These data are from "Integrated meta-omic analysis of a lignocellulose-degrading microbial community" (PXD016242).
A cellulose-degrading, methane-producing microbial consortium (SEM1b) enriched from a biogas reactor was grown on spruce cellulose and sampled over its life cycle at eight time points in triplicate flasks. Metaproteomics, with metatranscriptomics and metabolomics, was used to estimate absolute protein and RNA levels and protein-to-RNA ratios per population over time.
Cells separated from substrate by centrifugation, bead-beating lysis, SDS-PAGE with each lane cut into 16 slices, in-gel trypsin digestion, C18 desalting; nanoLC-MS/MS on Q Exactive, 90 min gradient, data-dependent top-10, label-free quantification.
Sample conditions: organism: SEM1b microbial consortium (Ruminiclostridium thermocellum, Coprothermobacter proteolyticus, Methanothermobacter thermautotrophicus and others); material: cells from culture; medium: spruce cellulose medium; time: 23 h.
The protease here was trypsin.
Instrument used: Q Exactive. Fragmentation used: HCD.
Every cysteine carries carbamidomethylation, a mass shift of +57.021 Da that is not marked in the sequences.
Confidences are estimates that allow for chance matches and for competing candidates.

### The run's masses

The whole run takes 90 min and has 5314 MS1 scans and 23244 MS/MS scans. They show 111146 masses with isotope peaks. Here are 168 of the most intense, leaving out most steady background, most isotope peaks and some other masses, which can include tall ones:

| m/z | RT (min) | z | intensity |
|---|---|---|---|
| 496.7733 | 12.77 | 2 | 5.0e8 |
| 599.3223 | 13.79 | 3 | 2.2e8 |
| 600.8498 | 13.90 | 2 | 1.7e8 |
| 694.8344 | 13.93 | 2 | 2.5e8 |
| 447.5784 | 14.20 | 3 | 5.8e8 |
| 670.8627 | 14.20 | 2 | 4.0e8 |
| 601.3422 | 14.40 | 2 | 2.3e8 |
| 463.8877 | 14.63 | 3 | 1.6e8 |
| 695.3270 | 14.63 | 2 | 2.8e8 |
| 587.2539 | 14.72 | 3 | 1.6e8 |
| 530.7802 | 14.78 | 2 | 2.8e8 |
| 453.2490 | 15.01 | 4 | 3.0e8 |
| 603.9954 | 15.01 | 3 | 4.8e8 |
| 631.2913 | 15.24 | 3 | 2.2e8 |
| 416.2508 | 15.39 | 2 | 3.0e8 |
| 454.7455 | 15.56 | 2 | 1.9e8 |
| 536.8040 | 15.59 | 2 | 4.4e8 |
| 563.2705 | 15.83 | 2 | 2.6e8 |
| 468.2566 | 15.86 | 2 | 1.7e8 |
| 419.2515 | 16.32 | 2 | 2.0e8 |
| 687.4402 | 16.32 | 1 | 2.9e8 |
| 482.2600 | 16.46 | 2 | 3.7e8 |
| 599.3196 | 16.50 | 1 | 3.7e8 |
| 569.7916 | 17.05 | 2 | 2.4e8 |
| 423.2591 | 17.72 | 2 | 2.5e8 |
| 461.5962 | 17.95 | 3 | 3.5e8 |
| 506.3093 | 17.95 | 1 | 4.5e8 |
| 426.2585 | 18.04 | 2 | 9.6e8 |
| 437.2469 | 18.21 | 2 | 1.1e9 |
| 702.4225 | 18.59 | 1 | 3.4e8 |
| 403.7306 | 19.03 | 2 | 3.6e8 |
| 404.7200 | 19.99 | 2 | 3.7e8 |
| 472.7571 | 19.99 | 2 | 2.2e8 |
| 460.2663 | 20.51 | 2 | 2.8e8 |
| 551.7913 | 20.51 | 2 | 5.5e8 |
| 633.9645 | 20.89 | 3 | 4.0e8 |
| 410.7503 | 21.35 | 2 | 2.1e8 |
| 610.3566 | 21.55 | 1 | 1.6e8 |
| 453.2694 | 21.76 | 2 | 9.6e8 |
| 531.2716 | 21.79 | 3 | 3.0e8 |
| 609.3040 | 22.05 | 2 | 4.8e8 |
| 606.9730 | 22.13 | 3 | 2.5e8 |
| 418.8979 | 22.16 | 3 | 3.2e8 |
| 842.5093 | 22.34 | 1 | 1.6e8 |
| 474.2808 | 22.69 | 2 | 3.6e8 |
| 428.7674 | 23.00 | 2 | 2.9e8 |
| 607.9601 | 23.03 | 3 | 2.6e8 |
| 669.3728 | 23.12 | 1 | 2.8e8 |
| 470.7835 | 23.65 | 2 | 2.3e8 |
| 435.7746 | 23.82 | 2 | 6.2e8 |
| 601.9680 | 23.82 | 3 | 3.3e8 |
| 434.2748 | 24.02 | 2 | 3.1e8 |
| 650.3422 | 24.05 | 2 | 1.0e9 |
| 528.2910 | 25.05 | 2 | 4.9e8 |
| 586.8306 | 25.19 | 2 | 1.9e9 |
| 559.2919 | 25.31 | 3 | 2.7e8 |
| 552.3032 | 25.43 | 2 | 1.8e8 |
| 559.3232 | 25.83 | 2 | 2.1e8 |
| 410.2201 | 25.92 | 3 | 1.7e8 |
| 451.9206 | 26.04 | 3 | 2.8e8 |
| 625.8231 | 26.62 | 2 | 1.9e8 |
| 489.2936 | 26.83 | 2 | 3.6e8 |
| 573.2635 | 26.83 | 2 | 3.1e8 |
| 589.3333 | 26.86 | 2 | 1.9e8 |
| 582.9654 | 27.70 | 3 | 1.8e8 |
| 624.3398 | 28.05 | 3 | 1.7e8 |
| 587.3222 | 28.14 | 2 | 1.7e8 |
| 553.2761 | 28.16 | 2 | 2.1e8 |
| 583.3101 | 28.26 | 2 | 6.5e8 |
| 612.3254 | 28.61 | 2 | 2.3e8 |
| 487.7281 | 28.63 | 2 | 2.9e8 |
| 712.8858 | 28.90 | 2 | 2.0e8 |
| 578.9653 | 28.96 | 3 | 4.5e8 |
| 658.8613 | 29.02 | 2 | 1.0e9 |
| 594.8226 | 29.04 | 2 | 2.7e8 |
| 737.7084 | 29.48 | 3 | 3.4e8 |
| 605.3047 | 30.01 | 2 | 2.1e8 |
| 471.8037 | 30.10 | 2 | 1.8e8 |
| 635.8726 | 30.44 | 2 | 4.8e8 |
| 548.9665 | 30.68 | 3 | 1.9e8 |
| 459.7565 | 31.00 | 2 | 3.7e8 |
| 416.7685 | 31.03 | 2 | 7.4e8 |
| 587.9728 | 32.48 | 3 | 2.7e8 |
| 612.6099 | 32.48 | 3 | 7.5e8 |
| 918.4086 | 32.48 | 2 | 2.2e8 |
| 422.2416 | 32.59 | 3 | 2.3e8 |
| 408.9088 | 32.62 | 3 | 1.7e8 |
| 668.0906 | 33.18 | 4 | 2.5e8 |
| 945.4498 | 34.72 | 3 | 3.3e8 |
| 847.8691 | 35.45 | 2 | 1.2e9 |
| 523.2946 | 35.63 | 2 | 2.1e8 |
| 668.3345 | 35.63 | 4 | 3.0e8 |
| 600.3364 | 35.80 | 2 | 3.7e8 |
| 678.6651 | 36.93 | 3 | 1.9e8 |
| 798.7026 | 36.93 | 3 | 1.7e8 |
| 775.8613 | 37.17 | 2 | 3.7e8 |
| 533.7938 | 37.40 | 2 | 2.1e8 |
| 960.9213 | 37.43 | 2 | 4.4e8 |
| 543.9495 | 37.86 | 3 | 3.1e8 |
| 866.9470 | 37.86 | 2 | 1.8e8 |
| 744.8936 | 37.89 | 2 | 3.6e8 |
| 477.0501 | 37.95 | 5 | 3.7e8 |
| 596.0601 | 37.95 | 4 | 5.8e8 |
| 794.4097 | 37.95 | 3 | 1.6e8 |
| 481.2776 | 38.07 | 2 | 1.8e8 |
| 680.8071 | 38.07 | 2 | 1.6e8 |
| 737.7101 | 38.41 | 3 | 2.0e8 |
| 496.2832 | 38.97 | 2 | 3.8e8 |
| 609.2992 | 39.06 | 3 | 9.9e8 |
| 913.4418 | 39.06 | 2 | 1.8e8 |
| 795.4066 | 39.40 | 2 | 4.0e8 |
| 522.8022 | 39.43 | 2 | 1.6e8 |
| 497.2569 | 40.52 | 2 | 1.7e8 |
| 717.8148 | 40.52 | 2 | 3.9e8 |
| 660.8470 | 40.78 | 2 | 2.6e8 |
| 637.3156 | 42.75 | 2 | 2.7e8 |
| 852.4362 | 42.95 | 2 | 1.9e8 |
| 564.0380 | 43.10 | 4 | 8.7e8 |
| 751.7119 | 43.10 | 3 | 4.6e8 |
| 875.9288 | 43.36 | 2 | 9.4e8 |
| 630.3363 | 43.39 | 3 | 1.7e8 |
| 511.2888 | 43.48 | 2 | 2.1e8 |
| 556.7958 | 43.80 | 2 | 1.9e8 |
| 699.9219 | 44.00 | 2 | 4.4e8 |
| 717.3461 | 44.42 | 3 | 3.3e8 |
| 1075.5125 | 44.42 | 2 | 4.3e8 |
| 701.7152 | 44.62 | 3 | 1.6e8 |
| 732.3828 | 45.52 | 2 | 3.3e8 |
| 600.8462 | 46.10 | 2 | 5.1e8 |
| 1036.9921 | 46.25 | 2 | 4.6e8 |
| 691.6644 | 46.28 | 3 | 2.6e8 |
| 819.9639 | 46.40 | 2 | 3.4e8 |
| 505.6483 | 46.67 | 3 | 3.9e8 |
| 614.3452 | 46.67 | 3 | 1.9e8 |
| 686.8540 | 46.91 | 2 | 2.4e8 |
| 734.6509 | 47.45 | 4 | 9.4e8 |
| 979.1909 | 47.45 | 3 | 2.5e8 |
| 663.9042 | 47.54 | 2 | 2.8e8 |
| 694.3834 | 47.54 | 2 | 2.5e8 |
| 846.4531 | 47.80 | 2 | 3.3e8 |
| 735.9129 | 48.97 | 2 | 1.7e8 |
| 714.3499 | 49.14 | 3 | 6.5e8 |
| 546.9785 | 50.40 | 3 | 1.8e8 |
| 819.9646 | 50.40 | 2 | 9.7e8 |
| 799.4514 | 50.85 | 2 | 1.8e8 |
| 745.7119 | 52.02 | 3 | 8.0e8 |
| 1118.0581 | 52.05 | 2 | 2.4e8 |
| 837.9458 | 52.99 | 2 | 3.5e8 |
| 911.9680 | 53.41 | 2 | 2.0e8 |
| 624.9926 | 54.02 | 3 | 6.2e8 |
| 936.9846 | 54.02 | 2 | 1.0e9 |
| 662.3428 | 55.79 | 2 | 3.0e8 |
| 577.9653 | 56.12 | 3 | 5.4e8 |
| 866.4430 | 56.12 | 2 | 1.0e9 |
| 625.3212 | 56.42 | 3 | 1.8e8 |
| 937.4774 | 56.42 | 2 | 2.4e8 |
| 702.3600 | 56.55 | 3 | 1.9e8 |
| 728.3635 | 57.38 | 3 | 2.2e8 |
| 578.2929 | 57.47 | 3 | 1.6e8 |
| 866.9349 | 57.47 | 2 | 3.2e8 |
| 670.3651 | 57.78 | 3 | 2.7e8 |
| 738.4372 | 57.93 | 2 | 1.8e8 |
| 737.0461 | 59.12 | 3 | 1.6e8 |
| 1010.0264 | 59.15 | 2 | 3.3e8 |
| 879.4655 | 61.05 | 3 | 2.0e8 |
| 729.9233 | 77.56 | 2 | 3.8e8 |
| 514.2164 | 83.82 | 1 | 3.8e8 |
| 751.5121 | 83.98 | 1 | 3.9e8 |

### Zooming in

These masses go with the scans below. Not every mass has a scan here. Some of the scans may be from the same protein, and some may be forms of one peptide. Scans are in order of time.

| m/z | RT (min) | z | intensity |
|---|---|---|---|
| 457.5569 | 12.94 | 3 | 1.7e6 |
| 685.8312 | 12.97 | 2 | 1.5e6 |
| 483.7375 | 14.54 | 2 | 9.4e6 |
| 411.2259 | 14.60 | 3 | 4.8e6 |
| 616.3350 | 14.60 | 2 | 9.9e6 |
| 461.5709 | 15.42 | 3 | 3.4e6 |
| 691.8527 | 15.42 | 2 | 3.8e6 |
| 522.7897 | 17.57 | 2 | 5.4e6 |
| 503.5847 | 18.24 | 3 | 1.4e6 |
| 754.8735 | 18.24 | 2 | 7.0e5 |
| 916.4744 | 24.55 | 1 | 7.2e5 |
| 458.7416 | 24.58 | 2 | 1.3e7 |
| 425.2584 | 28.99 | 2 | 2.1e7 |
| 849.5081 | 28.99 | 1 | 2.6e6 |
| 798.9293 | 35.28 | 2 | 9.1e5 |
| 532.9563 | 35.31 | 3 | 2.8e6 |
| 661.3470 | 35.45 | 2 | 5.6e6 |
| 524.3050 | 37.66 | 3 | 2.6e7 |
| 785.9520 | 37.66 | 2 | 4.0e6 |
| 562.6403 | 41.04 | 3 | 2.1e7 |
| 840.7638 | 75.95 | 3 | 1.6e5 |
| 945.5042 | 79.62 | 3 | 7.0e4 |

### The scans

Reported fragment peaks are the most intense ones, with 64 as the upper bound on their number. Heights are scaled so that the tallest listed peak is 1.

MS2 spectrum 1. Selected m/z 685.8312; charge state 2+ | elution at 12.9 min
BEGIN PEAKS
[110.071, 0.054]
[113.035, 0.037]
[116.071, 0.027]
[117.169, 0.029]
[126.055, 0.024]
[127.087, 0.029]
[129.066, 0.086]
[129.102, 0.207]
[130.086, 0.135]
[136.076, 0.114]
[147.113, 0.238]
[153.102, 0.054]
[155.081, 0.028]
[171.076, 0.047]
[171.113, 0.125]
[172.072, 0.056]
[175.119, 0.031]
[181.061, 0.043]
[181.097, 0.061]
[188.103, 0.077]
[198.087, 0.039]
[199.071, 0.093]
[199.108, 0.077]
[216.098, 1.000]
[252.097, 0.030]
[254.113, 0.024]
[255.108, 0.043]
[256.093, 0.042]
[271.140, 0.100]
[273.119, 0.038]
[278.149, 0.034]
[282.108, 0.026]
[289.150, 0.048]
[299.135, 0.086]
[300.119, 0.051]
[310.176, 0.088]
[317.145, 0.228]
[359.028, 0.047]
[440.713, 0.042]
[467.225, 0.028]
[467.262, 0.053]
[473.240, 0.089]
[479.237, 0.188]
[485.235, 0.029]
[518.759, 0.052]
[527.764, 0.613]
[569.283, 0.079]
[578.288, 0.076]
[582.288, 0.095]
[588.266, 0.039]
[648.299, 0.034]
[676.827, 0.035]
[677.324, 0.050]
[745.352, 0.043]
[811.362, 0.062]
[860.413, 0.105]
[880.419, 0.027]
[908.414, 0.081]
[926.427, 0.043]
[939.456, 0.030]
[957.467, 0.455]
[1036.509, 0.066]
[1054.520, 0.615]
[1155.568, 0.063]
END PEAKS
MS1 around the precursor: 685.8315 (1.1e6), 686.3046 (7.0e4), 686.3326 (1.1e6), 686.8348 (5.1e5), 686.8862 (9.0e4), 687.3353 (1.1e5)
Labelled peaks:
147.113 y1
310.176 y2
473.240 y3
588.266 y4
860.413 y7
957.467 y8
479.237 y8(2+)
1054.520 y9
527.764 y9(2+)
1155.568 y10
578.288 y10(2+)
216.098 b2
317.145 b3
129.102 y1-H2O
130.086 y1-NH3
939.456 y8-H2O
1036.509 y9-H2O
518.759 y9-H2O(2+)
569.283 y10-H2O(2+)
198.087 b2-H2O
199.071 b2-NH3
299.135 b3-H2O
300.119 b3-NH3
880.419 b9-H2O
440.713 b9-H2O(2+)
188.103 a2
289.150 a3
676.827 parent-H2O(2+)
677.324 parent-NH3(2+)
127.087 internal PG-CO
155.081 internal PG
171.113 internal TP-CO
181.097 internal TP-H2O
199.108 internal TP
467.262 internal PPGSK
485.235 internal PGSKD
582.288 internal PPGSKD
648.299 internal PGSKDY
136.076 immonium Y
Candidate: TNTPPGSKDYYK
Reliability: very strong, 99%
Source protein: Peptidase M16 domain protein (Cthe_0986, A3DE39, Acetivibrio thermocellus)

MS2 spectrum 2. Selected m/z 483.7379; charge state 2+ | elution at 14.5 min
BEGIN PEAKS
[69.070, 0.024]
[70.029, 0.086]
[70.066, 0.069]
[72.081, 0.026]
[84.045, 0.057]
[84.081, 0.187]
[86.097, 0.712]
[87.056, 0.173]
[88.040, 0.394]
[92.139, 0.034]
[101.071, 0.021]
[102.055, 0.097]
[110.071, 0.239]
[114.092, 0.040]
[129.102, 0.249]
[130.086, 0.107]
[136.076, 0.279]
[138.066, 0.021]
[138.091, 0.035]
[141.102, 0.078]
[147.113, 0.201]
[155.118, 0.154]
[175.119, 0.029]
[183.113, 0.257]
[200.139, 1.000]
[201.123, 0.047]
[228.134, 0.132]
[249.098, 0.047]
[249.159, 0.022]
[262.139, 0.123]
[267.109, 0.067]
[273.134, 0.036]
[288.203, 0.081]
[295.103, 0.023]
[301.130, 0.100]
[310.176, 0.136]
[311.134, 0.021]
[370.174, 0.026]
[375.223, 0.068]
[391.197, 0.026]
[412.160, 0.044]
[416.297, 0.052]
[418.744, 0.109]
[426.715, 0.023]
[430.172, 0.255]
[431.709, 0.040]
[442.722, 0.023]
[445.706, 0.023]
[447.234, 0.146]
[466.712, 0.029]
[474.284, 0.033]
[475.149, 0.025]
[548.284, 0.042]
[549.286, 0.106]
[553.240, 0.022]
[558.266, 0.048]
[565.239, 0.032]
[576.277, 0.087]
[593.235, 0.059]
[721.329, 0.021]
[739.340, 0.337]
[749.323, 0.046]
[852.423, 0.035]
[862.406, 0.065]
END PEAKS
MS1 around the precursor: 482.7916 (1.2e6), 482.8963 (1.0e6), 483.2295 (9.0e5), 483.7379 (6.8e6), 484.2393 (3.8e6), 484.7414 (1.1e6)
Labelled peaks:
147.113 y1
310.176 y2
447.234 y3
576.277 y4
739.340 y5
370.174 y5(2+)
852.423 y6
426.715 y6(2+)
228.134 b2
391.197 b3
129.102 y1-H2O
130.086 y1-NH3
558.266 y4-H2O
721.329 y5-H2O
87.056 a1
200.139 a2
249.098 internal EH-H2O
267.109 internal EH
273.134 internal HY-CO
301.130 internal HY
412.160 internal YEH-H2O
430.172 internal YEH
593.235 internal YEHY
84.045 immonium E-H2O
84.081 immonium K-NH3
86.097 immonium L/I
102.055 immonium E
110.071 immonium H
136.076 immonium Y
Candidate: NLYEHYK
Reliability: very strong, 99%
Source protein: Peptidase M16 domain protein (Cthe_0986, A3DE39, Acetivibrio thermocellus)

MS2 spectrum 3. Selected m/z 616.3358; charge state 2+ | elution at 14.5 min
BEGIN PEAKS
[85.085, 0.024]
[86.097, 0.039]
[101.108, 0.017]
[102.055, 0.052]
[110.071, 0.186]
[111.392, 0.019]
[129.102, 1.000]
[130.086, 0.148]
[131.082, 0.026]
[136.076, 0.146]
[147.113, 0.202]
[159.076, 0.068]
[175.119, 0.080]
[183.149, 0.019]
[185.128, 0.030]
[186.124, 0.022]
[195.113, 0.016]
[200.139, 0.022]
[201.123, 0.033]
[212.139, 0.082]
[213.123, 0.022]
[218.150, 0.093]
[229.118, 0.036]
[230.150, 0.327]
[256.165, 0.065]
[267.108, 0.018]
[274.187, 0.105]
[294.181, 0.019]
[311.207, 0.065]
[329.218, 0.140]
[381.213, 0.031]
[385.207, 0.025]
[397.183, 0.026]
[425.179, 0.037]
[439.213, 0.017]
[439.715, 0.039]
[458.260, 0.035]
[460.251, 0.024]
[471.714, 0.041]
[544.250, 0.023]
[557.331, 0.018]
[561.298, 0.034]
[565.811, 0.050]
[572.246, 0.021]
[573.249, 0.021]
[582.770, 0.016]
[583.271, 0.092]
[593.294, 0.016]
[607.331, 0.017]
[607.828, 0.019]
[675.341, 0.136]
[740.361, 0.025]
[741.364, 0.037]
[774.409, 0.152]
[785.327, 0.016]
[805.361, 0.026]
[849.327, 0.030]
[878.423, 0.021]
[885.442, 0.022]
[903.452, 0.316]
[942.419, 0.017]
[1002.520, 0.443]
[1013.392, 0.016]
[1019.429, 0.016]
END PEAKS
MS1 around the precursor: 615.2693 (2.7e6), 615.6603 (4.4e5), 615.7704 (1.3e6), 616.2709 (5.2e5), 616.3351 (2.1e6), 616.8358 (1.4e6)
Labelled peaks:
175.119 y1
274.187 y2
460.251 y4
561.298 y5
675.341 y6
774.409 y7
903.452 y8
1002.520 y9
565.811 y10(2+)
230.150 b2
329.218 b3
458.260 b4
557.331 b5
885.442 y8-H2O
212.139 b2-H2O
213.123 b2-NH3
311.207 b3-H2O
607.331 parent-H2O(2+)
607.828 parent-NH3(2+)
131.082 internal TG-CO
159.076 internal TG
201.123 internal VE-CO
229.118 internal VE
101.108 immonium K
102.055 immonium E
Candidate: TKVEVNTGEVR
Reliability: very strong, 99%
Source protein: Peptidase M16 domain protein (Cthe_0986, A3DE39, Acetivibrio thermocellus)

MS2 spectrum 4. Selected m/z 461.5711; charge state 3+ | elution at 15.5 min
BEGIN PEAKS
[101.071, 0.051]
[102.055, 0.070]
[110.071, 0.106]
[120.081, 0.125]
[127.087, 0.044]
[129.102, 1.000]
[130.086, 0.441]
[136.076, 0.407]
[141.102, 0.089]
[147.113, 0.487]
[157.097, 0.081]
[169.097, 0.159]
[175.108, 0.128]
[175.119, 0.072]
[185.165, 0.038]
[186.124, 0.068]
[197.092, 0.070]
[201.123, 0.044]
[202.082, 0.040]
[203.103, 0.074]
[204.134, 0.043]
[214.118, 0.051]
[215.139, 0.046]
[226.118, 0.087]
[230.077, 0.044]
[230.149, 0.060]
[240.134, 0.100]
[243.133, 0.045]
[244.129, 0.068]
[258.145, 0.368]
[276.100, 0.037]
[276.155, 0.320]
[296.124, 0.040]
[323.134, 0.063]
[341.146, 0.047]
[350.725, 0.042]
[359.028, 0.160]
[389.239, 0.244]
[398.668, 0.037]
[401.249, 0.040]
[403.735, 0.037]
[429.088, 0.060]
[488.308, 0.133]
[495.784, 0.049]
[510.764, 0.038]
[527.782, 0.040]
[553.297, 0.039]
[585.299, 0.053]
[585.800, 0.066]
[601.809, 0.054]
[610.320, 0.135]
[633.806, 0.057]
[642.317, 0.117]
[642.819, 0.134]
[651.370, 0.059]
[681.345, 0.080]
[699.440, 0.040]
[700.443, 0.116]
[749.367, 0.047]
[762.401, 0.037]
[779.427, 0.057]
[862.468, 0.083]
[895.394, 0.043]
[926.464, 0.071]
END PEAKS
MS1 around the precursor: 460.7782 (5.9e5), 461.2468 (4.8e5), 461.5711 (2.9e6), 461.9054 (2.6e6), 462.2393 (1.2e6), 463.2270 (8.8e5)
Labelled peaks:
147.113 y1
276.155 y2
389.239 y3
488.308 y4
651.370 y5
779.427 y6
926.464 y7
527.782 y8(2+)
585.299 y9(2+)
642.317 y10(2+)
214.118 b2
895.394 b7
129.102 y1-H2O
130.086 y1-NH3
258.145 y2-H2O
762.401 y6-NH3
862.468 y7-CH4SO
495.784 y8-CH4SO(2+)
553.297 y9-CH4SO(2+)
610.320 y10-CH4SO(2+)
633.806 y10-NH3(2+)
197.092 b2-NH3
186.124 a2
202.082 internal ND-CO
215.139 internal IE-CO
230.077 internal ND
243.133 internal IE
244.129 internal DK
276.100 internal M[Oxidation]Q
101.071 immonium Q
102.055 immonium E
136.076 immonium Y
585.800 y9(2+) M+1
642.819 y10(2+) M+1
Candidate: VNDKM[Oxidation]QYVIEK
Reliability: very strong, 99%
Source protein: Peptidase M16 domain protein (Cthe_0986, A3DE39, Acetivibrio thermocellus)

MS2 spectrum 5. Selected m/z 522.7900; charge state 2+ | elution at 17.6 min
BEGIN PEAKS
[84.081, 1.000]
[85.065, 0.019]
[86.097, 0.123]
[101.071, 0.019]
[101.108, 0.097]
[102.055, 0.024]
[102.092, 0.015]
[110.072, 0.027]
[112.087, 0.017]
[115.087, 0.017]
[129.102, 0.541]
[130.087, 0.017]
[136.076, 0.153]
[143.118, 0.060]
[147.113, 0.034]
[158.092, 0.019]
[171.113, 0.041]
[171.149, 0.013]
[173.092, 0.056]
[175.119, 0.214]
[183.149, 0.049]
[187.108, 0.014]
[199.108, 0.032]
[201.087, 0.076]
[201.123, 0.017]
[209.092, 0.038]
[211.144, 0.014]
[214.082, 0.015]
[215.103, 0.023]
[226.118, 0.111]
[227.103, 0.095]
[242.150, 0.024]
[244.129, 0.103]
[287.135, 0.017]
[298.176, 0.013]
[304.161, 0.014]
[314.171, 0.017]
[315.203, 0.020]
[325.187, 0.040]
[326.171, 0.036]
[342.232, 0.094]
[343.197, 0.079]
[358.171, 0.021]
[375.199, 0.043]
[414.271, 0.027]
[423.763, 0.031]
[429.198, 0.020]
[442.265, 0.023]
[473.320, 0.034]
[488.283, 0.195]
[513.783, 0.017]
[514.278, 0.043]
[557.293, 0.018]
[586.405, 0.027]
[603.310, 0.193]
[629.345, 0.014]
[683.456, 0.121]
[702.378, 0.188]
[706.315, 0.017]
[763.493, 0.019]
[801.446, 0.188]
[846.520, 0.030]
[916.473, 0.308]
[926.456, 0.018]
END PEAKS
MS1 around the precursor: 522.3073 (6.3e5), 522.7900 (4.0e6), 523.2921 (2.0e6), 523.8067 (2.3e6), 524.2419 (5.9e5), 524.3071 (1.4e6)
Labelled peaks:
175.119 y1
304.161 y2
375.199 y3
488.283 y4
603.310 y5
702.378 y6
801.446 y7
916.473 y8
244.129 b2
343.197 b3
442.265 b4
557.293 b5
158.092 y1-NH3
287.135 y2-NH3
358.171 y3-NH3
226.118 b2-H2O
227.103 b2-NH3
325.187 b3-H2O
326.171 b3-NH3
101.108 a1
315.203 a3
414.271 a4
513.783 parent-H2O(2+)
514.278 parent-NH3(2+)
173.092 internal AE-CO
187.108 internal DV-CO
201.087 internal AE
215.103 internal DV
314.171 internal DVV
429.198 internal DVVD
84.081 immonium K-NH3
86.097 immonium L/I
102.055 immonium E
112.087 immonium R-NH3
Candidate: KDVVDIAER
Reliability: very strong, 99%
Source protein: Peptidase M16 domain protein (Cthe_0986, A3DE39, Acetivibrio thermocellus)

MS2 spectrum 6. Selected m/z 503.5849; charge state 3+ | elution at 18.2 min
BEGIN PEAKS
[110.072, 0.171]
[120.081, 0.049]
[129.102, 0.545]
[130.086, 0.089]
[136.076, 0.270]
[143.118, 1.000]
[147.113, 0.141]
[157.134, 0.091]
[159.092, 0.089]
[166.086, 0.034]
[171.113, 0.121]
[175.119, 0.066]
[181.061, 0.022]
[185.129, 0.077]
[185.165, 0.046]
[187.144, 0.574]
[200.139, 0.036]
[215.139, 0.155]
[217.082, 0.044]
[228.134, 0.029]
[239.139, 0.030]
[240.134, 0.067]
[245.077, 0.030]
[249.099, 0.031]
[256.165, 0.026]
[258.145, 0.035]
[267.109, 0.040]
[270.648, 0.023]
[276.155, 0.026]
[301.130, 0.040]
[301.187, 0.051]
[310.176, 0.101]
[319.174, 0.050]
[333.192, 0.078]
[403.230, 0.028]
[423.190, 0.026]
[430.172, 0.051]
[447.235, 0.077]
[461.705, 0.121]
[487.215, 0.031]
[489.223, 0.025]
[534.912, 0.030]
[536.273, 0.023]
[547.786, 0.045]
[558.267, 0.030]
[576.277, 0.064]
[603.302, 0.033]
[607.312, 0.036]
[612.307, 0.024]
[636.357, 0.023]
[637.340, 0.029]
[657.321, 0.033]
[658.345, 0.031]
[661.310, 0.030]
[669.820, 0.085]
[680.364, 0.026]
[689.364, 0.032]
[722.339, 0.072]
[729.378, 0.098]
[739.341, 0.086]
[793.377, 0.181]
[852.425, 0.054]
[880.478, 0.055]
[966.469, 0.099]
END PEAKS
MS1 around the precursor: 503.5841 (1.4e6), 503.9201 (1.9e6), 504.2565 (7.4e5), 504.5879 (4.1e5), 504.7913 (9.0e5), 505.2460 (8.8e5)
Compared with scan 2, this peptide measures about 542.27 Da heavier. Shared peaks include that scan's y1, y2, y3, y4, y5 and y6.
Labelled peaks:
147.113 y1
310.176 y2
447.235 y3
576.277 y4
739.341 y5
852.425 y6
966.469 y7
547.786 y8(2+)
612.307 y9(2+)
669.820 y10(2+)
171.113 b2
657.321 b6
129.102 y1-H2O
130.086 y1-NH3
558.267 y4-H2O
603.302 y9-H2O(2+)
661.310 y10-NH3(2+)
143.118 a2
258.145 a3
200.139 internal NL-CO
217.082 internal DE-CO
228.134 internal NL
245.077 internal DE
249.099 internal EH-H2O
267.109 internal EH
301.130 internal HY
430.172 internal YEH
487.215 internal DEKN
110.072 immonium H
136.076 immonium Y
Candidate: GIDEKNLYEHYK
Reliability: very strong, 99%
Source protein: Peptidase M16 domain protein (Cthe_0986, A3DE39, Acetivibrio thermocellus)

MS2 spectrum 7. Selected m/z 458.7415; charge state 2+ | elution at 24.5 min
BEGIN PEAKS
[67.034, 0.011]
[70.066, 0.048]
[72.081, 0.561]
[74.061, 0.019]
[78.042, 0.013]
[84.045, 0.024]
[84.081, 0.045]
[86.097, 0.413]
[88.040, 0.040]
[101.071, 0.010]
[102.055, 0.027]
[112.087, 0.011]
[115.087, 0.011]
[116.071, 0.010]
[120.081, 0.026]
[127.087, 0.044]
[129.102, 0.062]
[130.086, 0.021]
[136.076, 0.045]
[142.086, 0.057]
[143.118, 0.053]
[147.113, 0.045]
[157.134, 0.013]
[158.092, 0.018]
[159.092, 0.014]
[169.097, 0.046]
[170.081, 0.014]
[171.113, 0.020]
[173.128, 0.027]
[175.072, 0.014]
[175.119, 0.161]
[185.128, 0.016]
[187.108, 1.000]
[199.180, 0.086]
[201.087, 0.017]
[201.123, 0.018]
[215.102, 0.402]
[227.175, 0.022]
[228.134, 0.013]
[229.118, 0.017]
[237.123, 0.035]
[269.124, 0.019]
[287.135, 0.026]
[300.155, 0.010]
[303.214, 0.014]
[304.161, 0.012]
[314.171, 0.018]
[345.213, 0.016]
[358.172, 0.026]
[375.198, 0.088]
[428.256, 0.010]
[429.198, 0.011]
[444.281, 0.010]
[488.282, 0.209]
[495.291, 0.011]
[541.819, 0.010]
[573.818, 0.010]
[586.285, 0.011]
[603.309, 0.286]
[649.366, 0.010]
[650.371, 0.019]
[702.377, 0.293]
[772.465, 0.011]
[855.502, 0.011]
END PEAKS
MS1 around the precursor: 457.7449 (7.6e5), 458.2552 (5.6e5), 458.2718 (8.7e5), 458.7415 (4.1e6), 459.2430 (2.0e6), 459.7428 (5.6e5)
Compared with scan 5, the neutral mass is about 128.10 Da lighter. The peaks in common include scan 5's y1, y2, y3, y4, y5 and y6. Shifted by that mass: scan 5's b3 to 215.102 (b2 here), b4 to 314.171 (b3 here), b5 to 429.198 (b4 here).
Labelled peaks:
175.119 y1
304.161 y2
375.198 y3
488.282 y4
603.309 y5
702.377 y6
215.102 b2
314.171 b3
429.198 b4
158.092 y1-NH3
287.135 y2-NH3
358.172 y3-NH3
586.285 y5-NH3
88.040 a1
187.108 a2
157.134 internal IA-CO
185.128 internal IA
201.087 internal AE
201.123 internal DI-CO
229.118 internal DI
300.155 internal DIA
72.081 immonium V
84.045 immonium E-H2O
86.097 immonium L/I
102.055 immonium E
112.087 immonium R-NH3
Candidate: DVVDIAER
Reliability: very strong, 99%
Source protein: Peptidase M16 domain protein (Cthe_0986, A3DE39, Acetivibrio thermocellus)

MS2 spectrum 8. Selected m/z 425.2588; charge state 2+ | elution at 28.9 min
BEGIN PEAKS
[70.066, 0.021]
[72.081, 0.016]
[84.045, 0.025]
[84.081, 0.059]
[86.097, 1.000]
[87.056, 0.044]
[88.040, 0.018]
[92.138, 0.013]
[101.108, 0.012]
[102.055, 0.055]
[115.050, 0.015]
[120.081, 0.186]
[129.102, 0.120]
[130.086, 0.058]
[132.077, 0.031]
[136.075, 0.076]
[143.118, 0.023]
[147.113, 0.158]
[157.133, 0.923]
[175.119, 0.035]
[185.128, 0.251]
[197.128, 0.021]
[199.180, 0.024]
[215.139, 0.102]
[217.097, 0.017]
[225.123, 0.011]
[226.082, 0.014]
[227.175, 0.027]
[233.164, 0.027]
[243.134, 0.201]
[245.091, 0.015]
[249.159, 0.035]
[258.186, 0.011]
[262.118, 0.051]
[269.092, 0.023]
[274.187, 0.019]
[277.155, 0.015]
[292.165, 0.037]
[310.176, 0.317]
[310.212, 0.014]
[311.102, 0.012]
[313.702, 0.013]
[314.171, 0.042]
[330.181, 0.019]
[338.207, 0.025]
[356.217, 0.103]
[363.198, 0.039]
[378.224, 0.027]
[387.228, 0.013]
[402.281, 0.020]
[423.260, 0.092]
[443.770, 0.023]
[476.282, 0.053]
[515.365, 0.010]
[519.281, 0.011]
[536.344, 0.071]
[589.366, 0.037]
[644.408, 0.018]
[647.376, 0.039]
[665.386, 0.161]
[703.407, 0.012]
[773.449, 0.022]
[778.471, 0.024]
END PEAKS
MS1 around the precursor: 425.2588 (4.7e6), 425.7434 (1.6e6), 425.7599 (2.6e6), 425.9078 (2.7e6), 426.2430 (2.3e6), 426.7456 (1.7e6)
Labelled peaks:
147.113 y1
310.176 y2
423.260 y3
536.344 y4
665.386 y5
778.471 y6
185.128 b2
314.171 b3
703.407 b6
129.102 y1-H2O
130.086 y1-NH3
292.165 y2-H2O
647.376 y5-H2O
157.133 a2
199.180 internal II-CO
215.139 internal LE-CO
225.123 internal LE-H2O
227.175 internal II
243.134 internal LE
249.159 internal IY-CO
277.155 internal IY
338.207 internal LEI-H2O
356.217 internal LEI
519.281 internal EIIY
84.045 immonium E-H2O
84.081 immonium K-NH3
86.097 immonium L/I
101.108 immonium K
102.055 immonium E
136.075 immonium Y
Candidate: ALEIIYK
Reliability: very strong, 99%
Source protein: Peptidase M16 domain protein (Cthe_0986, A3DE39, Acetivibrio thermocellus)

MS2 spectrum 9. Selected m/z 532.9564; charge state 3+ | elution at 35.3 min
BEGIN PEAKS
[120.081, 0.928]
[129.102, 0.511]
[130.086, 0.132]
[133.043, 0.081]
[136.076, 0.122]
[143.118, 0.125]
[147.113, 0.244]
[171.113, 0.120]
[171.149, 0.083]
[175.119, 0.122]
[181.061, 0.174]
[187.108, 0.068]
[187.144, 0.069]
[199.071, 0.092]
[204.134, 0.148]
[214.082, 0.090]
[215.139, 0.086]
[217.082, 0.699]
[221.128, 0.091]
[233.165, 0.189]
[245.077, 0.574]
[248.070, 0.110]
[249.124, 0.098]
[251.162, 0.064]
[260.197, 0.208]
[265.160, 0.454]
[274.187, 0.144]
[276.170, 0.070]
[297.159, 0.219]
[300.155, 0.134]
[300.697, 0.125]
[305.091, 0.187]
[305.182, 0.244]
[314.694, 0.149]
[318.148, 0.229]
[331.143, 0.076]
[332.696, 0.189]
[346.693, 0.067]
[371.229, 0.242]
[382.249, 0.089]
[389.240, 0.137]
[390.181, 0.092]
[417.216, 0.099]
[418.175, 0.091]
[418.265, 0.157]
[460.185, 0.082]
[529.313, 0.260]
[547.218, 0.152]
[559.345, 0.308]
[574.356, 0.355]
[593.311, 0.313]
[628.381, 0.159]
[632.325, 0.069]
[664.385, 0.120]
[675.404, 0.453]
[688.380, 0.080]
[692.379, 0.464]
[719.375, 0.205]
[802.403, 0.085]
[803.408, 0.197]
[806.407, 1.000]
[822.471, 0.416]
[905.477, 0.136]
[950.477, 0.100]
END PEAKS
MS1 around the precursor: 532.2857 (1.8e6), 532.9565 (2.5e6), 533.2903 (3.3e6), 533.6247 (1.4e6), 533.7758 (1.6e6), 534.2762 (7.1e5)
Labelled peaks:
147.113 y1
260.197 y2
389.240 y3
559.345 y5
719.375 y6
806.407 y7
905.477 y8
276.170 b2
593.311 b5
297.159 b5(2+)
692.379 b6
346.693 b6(2+)
129.102 y1-H2O
130.086 y1-NH3
371.229 y3-H2O
529.313 b5-CH4SO
628.381 b6-CH4SO
664.385 a6
300.155 internal GIE
305.091 internal SCG
318.148 internal GLM[Oxidation]
331.143 internal CGI
417.216 internal GLM[Oxidation]V
418.175 internal SCGI
460.185 internal CGIE
120.081 immonium F
133.043 immonium C(cam)
Candidate: FKGLM[Oxidation]VVSCGIEIK
Reliability: very strong, 99%
Source protein: Peptidase M16 domain protein (Cthe_0986, A3DE39, Acetivibrio thermocellus)

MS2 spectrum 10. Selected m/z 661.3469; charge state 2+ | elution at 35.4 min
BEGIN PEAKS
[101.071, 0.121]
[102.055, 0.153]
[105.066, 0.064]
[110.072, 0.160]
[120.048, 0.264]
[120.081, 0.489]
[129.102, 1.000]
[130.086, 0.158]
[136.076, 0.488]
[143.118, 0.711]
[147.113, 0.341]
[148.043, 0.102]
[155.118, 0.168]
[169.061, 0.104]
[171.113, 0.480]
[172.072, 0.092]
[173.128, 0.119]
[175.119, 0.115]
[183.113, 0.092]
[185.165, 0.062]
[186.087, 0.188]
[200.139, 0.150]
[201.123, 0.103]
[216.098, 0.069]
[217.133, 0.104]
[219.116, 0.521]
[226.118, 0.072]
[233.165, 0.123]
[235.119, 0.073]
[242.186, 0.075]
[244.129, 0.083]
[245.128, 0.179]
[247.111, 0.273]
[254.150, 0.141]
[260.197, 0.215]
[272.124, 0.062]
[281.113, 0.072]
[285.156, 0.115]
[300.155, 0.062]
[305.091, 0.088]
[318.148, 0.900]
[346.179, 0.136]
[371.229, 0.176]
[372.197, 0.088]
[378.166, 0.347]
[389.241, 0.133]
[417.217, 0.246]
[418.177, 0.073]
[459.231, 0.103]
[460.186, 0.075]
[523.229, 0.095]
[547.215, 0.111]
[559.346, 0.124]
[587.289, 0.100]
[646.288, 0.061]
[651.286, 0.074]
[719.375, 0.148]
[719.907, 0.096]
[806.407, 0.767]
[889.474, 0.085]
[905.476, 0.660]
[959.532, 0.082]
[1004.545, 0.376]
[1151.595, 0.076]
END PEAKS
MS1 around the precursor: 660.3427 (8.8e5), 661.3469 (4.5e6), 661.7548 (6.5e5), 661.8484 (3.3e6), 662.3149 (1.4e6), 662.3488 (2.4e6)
Compared with scan 9, this peptide measures about 275.17 Da lighter. Shared peaks include scan 9's y1, y2, y3, y5, y6, y7 and y8. Shifted by that mass: that scan's b5 to 318.148 (b3 here), b6 to 417.217 (b4 here).
Labelled peaks:
147.113 y1
260.197 y2
389.241 y3
559.346 y5
719.375 y6
806.407 y7
905.476 y8
1004.545 y9
171.113 b2
318.148 b3
417.217 b4
129.102 y1-H2O
130.086 y1-NH3
242.186 y2-H2O
371.229 y3-H2O
254.150 b3-CH4SO
143.118 a2
219.116 internal M[Oxidation]V-CO
247.111 internal M[Oxidation]V
300.155 internal GIE
305.091 internal SCG
346.179 internal M[Oxidation]VV
418.177 internal SCGI
460.186 internal CGIE
102.055 immonium E
Candidate: GLM[Oxidation]VVSCGIEIK
Reliability: very strong, 99%
Source protein: Peptidase M16 domain protein (Cthe_0986, A3DE39, Acetivibrio thermocellus)

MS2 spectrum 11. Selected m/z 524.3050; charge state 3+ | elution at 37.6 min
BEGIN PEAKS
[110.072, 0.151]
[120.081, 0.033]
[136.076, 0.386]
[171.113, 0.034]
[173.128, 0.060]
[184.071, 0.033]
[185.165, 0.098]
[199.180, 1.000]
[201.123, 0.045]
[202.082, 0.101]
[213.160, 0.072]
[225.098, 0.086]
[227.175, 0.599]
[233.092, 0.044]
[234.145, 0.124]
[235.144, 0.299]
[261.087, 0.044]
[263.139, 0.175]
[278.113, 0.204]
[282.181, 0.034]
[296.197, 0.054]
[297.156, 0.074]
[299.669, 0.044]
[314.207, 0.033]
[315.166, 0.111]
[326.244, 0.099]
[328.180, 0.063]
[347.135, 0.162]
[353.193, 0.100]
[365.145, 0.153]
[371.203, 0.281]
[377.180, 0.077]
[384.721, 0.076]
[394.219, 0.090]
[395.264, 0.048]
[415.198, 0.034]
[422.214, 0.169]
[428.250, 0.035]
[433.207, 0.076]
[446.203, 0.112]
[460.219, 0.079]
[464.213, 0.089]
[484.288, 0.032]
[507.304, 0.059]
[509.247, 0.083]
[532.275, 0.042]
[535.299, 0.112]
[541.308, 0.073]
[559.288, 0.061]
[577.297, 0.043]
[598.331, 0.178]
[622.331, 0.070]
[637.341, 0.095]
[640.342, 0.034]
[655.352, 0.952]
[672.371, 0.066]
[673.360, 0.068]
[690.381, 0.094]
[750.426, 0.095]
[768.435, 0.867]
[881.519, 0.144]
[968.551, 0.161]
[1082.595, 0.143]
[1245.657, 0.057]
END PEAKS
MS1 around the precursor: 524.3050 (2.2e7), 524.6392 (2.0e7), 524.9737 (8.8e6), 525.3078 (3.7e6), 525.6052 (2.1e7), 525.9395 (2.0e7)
Labelled peaks:
234.145 y2
371.203 y3
484.288 y4
541.308 y5
598.331 y6
299.669 y6(2+)
655.352 y7
328.180 y7(2+)
768.435 y8
384.721 y8(2+)
881.519 y9
968.551 y10
1082.595 y11
1245.657 y12
227.175 b2
326.244 b3
690.381 b6
353.193 y3-H2O
637.341 y7-H2O
750.426 y8-H2O
672.371 b6-H2O
673.360 b6-NH3
199.180 a2
171.113 internal LG
173.128 internal SI-CO
184.071 internal NS-H2O
185.165 internal LV-CO
201.123 internal SI
202.082 internal NS
213.160 internal LV
225.098 internal HS
235.144 internal VY-CO
263.139 internal VY
278.113 internal YN
296.197 internal SIL-H2O
297.156 internal NSI-H2O
314.207 internal SIL
315.166 internal NSI
347.135 internal YNS-H2O
365.145 internal YNS
377.180 internal VYN
428.250 internal NSIL
464.213 internal VYNS
110.072 immonium H
136.076 immonium Y
Candidate: LLVYNSILGGGLHSK
Reliability: very strong, 99%
Source protein: Peptidase M16 domain protein (Cthe_0986, A3DE39, Acetivibrio thermocellus)

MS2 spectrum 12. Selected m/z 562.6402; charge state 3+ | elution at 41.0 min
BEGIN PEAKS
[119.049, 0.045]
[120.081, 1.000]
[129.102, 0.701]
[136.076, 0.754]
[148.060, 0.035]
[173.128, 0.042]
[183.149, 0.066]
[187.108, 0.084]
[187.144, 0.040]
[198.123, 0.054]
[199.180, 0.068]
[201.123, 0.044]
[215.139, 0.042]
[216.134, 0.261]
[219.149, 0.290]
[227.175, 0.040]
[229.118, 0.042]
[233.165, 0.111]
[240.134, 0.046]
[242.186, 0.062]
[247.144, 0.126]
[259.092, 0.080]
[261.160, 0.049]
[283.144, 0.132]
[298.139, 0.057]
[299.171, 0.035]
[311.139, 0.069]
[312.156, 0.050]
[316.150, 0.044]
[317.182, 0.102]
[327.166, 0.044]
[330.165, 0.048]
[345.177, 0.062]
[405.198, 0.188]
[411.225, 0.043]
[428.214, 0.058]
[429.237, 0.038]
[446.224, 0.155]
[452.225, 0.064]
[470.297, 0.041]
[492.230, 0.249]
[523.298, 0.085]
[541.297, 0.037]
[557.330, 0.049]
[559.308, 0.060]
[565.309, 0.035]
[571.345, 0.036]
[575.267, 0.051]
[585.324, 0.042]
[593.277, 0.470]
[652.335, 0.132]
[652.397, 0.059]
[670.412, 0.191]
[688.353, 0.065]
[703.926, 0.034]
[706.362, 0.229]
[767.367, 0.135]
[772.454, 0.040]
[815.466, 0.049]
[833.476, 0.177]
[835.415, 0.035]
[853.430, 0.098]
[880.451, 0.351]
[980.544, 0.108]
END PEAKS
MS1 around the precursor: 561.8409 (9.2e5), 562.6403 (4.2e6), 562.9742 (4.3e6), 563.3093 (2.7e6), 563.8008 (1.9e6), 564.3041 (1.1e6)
Labelled peaks:
148.060 y1
405.198 y3
492.230 y4
593.277 y5
706.362 y6
853.430 y7
242.186 b2
470.297 b4
571.345 b5
670.412 b6
833.476 b7
980.544 b8
259.092 y2-H2O
575.267 y5-H2O
688.353 y6-H2O
835.415 y7-H2O
652.397 b6-H2O
815.466 b7-H2O
173.128 internal TV-CO
187.144 internal LT-CO
198.123 internal SK-H2O
201.123 internal TV
215.139 internal LT
216.134 internal SK
229.118 internal LD
233.165 internal FL-CO
261.160 internal FL
283.144 internal YF-CO
298.139 internal DTV-H2O
299.171 internal TSK-H2O
311.139 internal YF
312.156 internal LDT-H2O
316.150 internal DTV
317.182 internal TSK
327.166 internal SKE-H2O
330.165 internal LDT
345.177 internal SKE
429.237 internal LDTV
446.224 internal TSKE
120.081 immonium F
136.076 immonium Y
Candidate: IKLDTVYFLTSKEE
Reliability: very strong, 98%
Source protein: Peptidase M16 domain protein (Cthe_0986, A3DE39, Acetivibrio thermocellus)

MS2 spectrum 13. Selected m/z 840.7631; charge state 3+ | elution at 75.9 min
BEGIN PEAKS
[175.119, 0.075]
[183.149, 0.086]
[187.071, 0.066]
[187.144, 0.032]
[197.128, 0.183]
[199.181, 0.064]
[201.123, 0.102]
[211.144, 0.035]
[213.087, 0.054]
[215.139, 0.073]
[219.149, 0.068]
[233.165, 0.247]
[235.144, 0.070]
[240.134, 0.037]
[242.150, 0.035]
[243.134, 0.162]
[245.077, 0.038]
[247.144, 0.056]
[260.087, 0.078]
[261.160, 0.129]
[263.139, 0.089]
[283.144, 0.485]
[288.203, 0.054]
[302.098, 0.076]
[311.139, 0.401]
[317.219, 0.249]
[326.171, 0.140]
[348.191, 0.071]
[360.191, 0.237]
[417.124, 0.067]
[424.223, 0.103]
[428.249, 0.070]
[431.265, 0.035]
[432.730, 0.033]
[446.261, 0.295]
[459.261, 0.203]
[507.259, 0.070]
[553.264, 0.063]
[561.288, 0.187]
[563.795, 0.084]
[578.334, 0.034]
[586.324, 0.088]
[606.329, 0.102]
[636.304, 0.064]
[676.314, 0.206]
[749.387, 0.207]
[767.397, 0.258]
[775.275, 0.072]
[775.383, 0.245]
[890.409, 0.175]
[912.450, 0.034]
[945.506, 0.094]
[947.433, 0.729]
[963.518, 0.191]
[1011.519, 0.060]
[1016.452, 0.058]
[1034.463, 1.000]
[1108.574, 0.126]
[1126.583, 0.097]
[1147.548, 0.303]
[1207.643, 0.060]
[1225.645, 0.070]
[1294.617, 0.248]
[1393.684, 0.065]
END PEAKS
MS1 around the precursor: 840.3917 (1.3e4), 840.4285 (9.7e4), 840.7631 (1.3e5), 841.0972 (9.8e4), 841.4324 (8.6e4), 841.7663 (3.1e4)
Labelled peaks:
317.219 y3
446.261 y4
561.288 y5
676.314 y6
775.383 y7
890.409 y8
947.433 y9
1034.463 y10
1147.548 y11
1294.617 y12
1393.684 y13
311.139 b2
424.223 b3
553.264 b4
767.397 b6
963.518 b8
1126.583 b9
1225.645 b10
428.249 y4-H2O
1016.452 y10-H2O
636.304 b5-H2O
749.387 b6-H2O
945.506 b8-H2O
1108.574 b9-H2O
1207.643 b10-H2O
283.144 a2
183.149 internal LP-CO
187.071 internal EG
187.144 internal TL-CO
197.128 internal PV
201.123 internal IS
211.144 internal LP
215.139 internal TL
219.149 internal VF-CO
233.165 internal FL-CO
235.144 internal VY-CO
243.134 internal LE
245.077 internal DE
247.144 internal VF
260.087 internal SGD
261.160 internal FL
263.139 internal VY
302.098 internal DEG
348.191 internal FIS
360.191 internal PVY
417.124 internal DDEG
459.261 internal PVYV
606.329 internal PVYVF
Candidate: YFLETLPVYVFISGDVDDEGIK as its M+1 isotope
Reliability: very strong, 99%
Source protein: Peptidase M16 domain protein (Cthe_0986, A3DE39, Acetivibrio thermocellus)

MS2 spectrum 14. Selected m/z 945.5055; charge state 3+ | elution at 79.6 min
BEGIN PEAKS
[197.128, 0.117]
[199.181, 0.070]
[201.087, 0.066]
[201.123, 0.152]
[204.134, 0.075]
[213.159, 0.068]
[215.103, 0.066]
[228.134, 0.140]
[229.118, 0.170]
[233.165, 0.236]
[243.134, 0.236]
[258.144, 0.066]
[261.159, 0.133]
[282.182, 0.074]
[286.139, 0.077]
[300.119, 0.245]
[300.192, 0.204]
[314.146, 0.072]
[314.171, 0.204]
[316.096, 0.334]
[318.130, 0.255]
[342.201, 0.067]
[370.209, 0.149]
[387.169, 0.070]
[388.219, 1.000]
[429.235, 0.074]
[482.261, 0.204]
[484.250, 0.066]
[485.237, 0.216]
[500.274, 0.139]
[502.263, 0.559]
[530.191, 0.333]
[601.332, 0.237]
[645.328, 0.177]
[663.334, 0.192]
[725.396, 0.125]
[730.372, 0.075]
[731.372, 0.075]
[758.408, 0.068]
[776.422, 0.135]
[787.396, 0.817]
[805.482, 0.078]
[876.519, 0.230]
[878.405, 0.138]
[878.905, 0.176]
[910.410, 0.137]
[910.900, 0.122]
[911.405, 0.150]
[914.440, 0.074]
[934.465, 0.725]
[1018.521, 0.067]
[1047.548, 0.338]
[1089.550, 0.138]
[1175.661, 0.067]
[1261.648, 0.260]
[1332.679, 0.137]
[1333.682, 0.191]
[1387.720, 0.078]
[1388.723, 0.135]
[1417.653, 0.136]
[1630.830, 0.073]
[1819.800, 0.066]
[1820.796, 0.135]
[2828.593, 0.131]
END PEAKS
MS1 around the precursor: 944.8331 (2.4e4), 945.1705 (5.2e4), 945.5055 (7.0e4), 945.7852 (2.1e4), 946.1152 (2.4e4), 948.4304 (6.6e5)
Labelled peaks:
204.134 y2
388.219 y4
502.263 y5
601.332 y6
730.372 y7
787.396 y8
934.465 y9
1047.548 y10
1261.648 y12
1332.679 y13
1630.830 y17
300.192 b3
429.235 b4
500.274 b5
663.334 b6
776.422 b7
1018.521 b10
1089.550 b11
1387.720 b15
370.209 y4-H2O
484.250 y5-H2O
485.237 y5-NH3
282.182 b3-H2O
482.261 b5-H2O
645.328 b6-H2O
758.408 b7-H2O
201.087 internal EA
201.123 internal EV-CO
213.159 internal VL
215.103 internal DV
228.134 internal LGG
229.118 internal EV
233.165 internal LF-CO
243.134 internal LE
261.159 internal LF
286.139 internal ADV
314.146 internal GGQA
314.171 internal LEA
342.201 internal VLE
731.372 y7 M+1
1333.682 y13 M+1
1388.723 b15 M+1
Candidate: SVLEAYLGGQALGGALADVLFGEVNPSGK as its M+2 isotope
Reliability: very strong, 99%
Source protein: Thermostable beta-glucosidase B (bglB, P14002, Acetivibrio thermocellus)

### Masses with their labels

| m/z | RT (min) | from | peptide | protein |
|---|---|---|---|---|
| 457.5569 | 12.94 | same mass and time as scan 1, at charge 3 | TNTPPGSKDYYK | Peptidase M16 domain protein (A3DE39) |
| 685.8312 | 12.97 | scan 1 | TNTPPGSKDYYK | Peptidase M16 domain protein (A3DE39) |
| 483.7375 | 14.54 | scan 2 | NLYEHYK | Peptidase M16 domain protein (A3DE39) |
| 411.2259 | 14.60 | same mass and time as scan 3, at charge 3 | TKVEVNTGEVR | Peptidase M16 domain protein (A3DE39) |
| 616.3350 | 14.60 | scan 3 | TKVEVNTGEVR | Peptidase M16 domain protein (A3DE39) |
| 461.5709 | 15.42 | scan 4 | VNDKM[Oxidation]QYVIEK | Peptidase M16 domain protein (A3DE39) |
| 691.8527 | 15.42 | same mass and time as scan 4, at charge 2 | VNDKM[Oxidation]QYVIEK | Peptidase M16 domain protein (A3DE39) |
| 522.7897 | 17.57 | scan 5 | KDVVDIAER | Peptidase M16 domain protein (A3DE39) |
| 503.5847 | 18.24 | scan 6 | GIDEKNLYEHYK | Peptidase M16 domain protein (A3DE39) |
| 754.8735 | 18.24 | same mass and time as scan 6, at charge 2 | GIDEKNLYEHYK | Peptidase M16 domain protein (A3DE39) |
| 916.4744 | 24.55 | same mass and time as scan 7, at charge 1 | DVVDIAER | Peptidase M16 domain protein (A3DE39) |
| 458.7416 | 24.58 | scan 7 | DVVDIAER | Peptidase M16 domain protein (A3DE39) |
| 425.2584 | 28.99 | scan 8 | ALEIIYK | Peptidase M16 domain protein (A3DE39) |
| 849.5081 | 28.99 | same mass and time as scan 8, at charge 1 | ALEIIYK | Peptidase M16 domain protein (A3DE39) |
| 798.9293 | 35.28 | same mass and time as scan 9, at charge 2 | FKGLM[Oxidation]VVSCGIEIK | Peptidase M16 domain protein (A3DE39) |
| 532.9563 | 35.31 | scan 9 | FKGLM[Oxidation]VVSCGIEIK | Peptidase M16 domain protein (A3DE39) |
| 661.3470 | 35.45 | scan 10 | GLM[Oxidation]VVSCGIEIK | Peptidase M16 domain protein (A3DE39) |
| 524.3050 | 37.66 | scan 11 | LLVYNSILGGGLHSK | Peptidase M16 domain protein (A3DE39) |
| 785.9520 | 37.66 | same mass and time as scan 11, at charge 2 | LLVYNSILGGGLHSK | Peptidase M16 domain protein (A3DE39) |
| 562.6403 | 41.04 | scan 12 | IKLDTVYFLTSKEE | Peptidase M16 domain protein (A3DE39) |
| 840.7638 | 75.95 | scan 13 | YFLETLPVYVFISGDVDDEGIK as its M+1 isotope | Peptidase M16 domain protein (A3DE39) |
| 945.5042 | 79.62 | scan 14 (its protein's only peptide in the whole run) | SVLEAYLGGQALGGALADVLFGEVNPSGK as its M+2 isotope | bglB (rests on one peptide) |

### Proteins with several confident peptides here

- Scans 1, 2, 3, 4, 5, 6, 7, 8, 9, 10, 11, 12 and 13: 13 peptides of Peptidase M16 domain protein (Cthe_0986, A3DE39, Acetivibrio thermocellus). These scans cover residues 155-165, 189-222, 242-252, 271-297, 319-332, 337-343 and 408-430 of its 430 residues.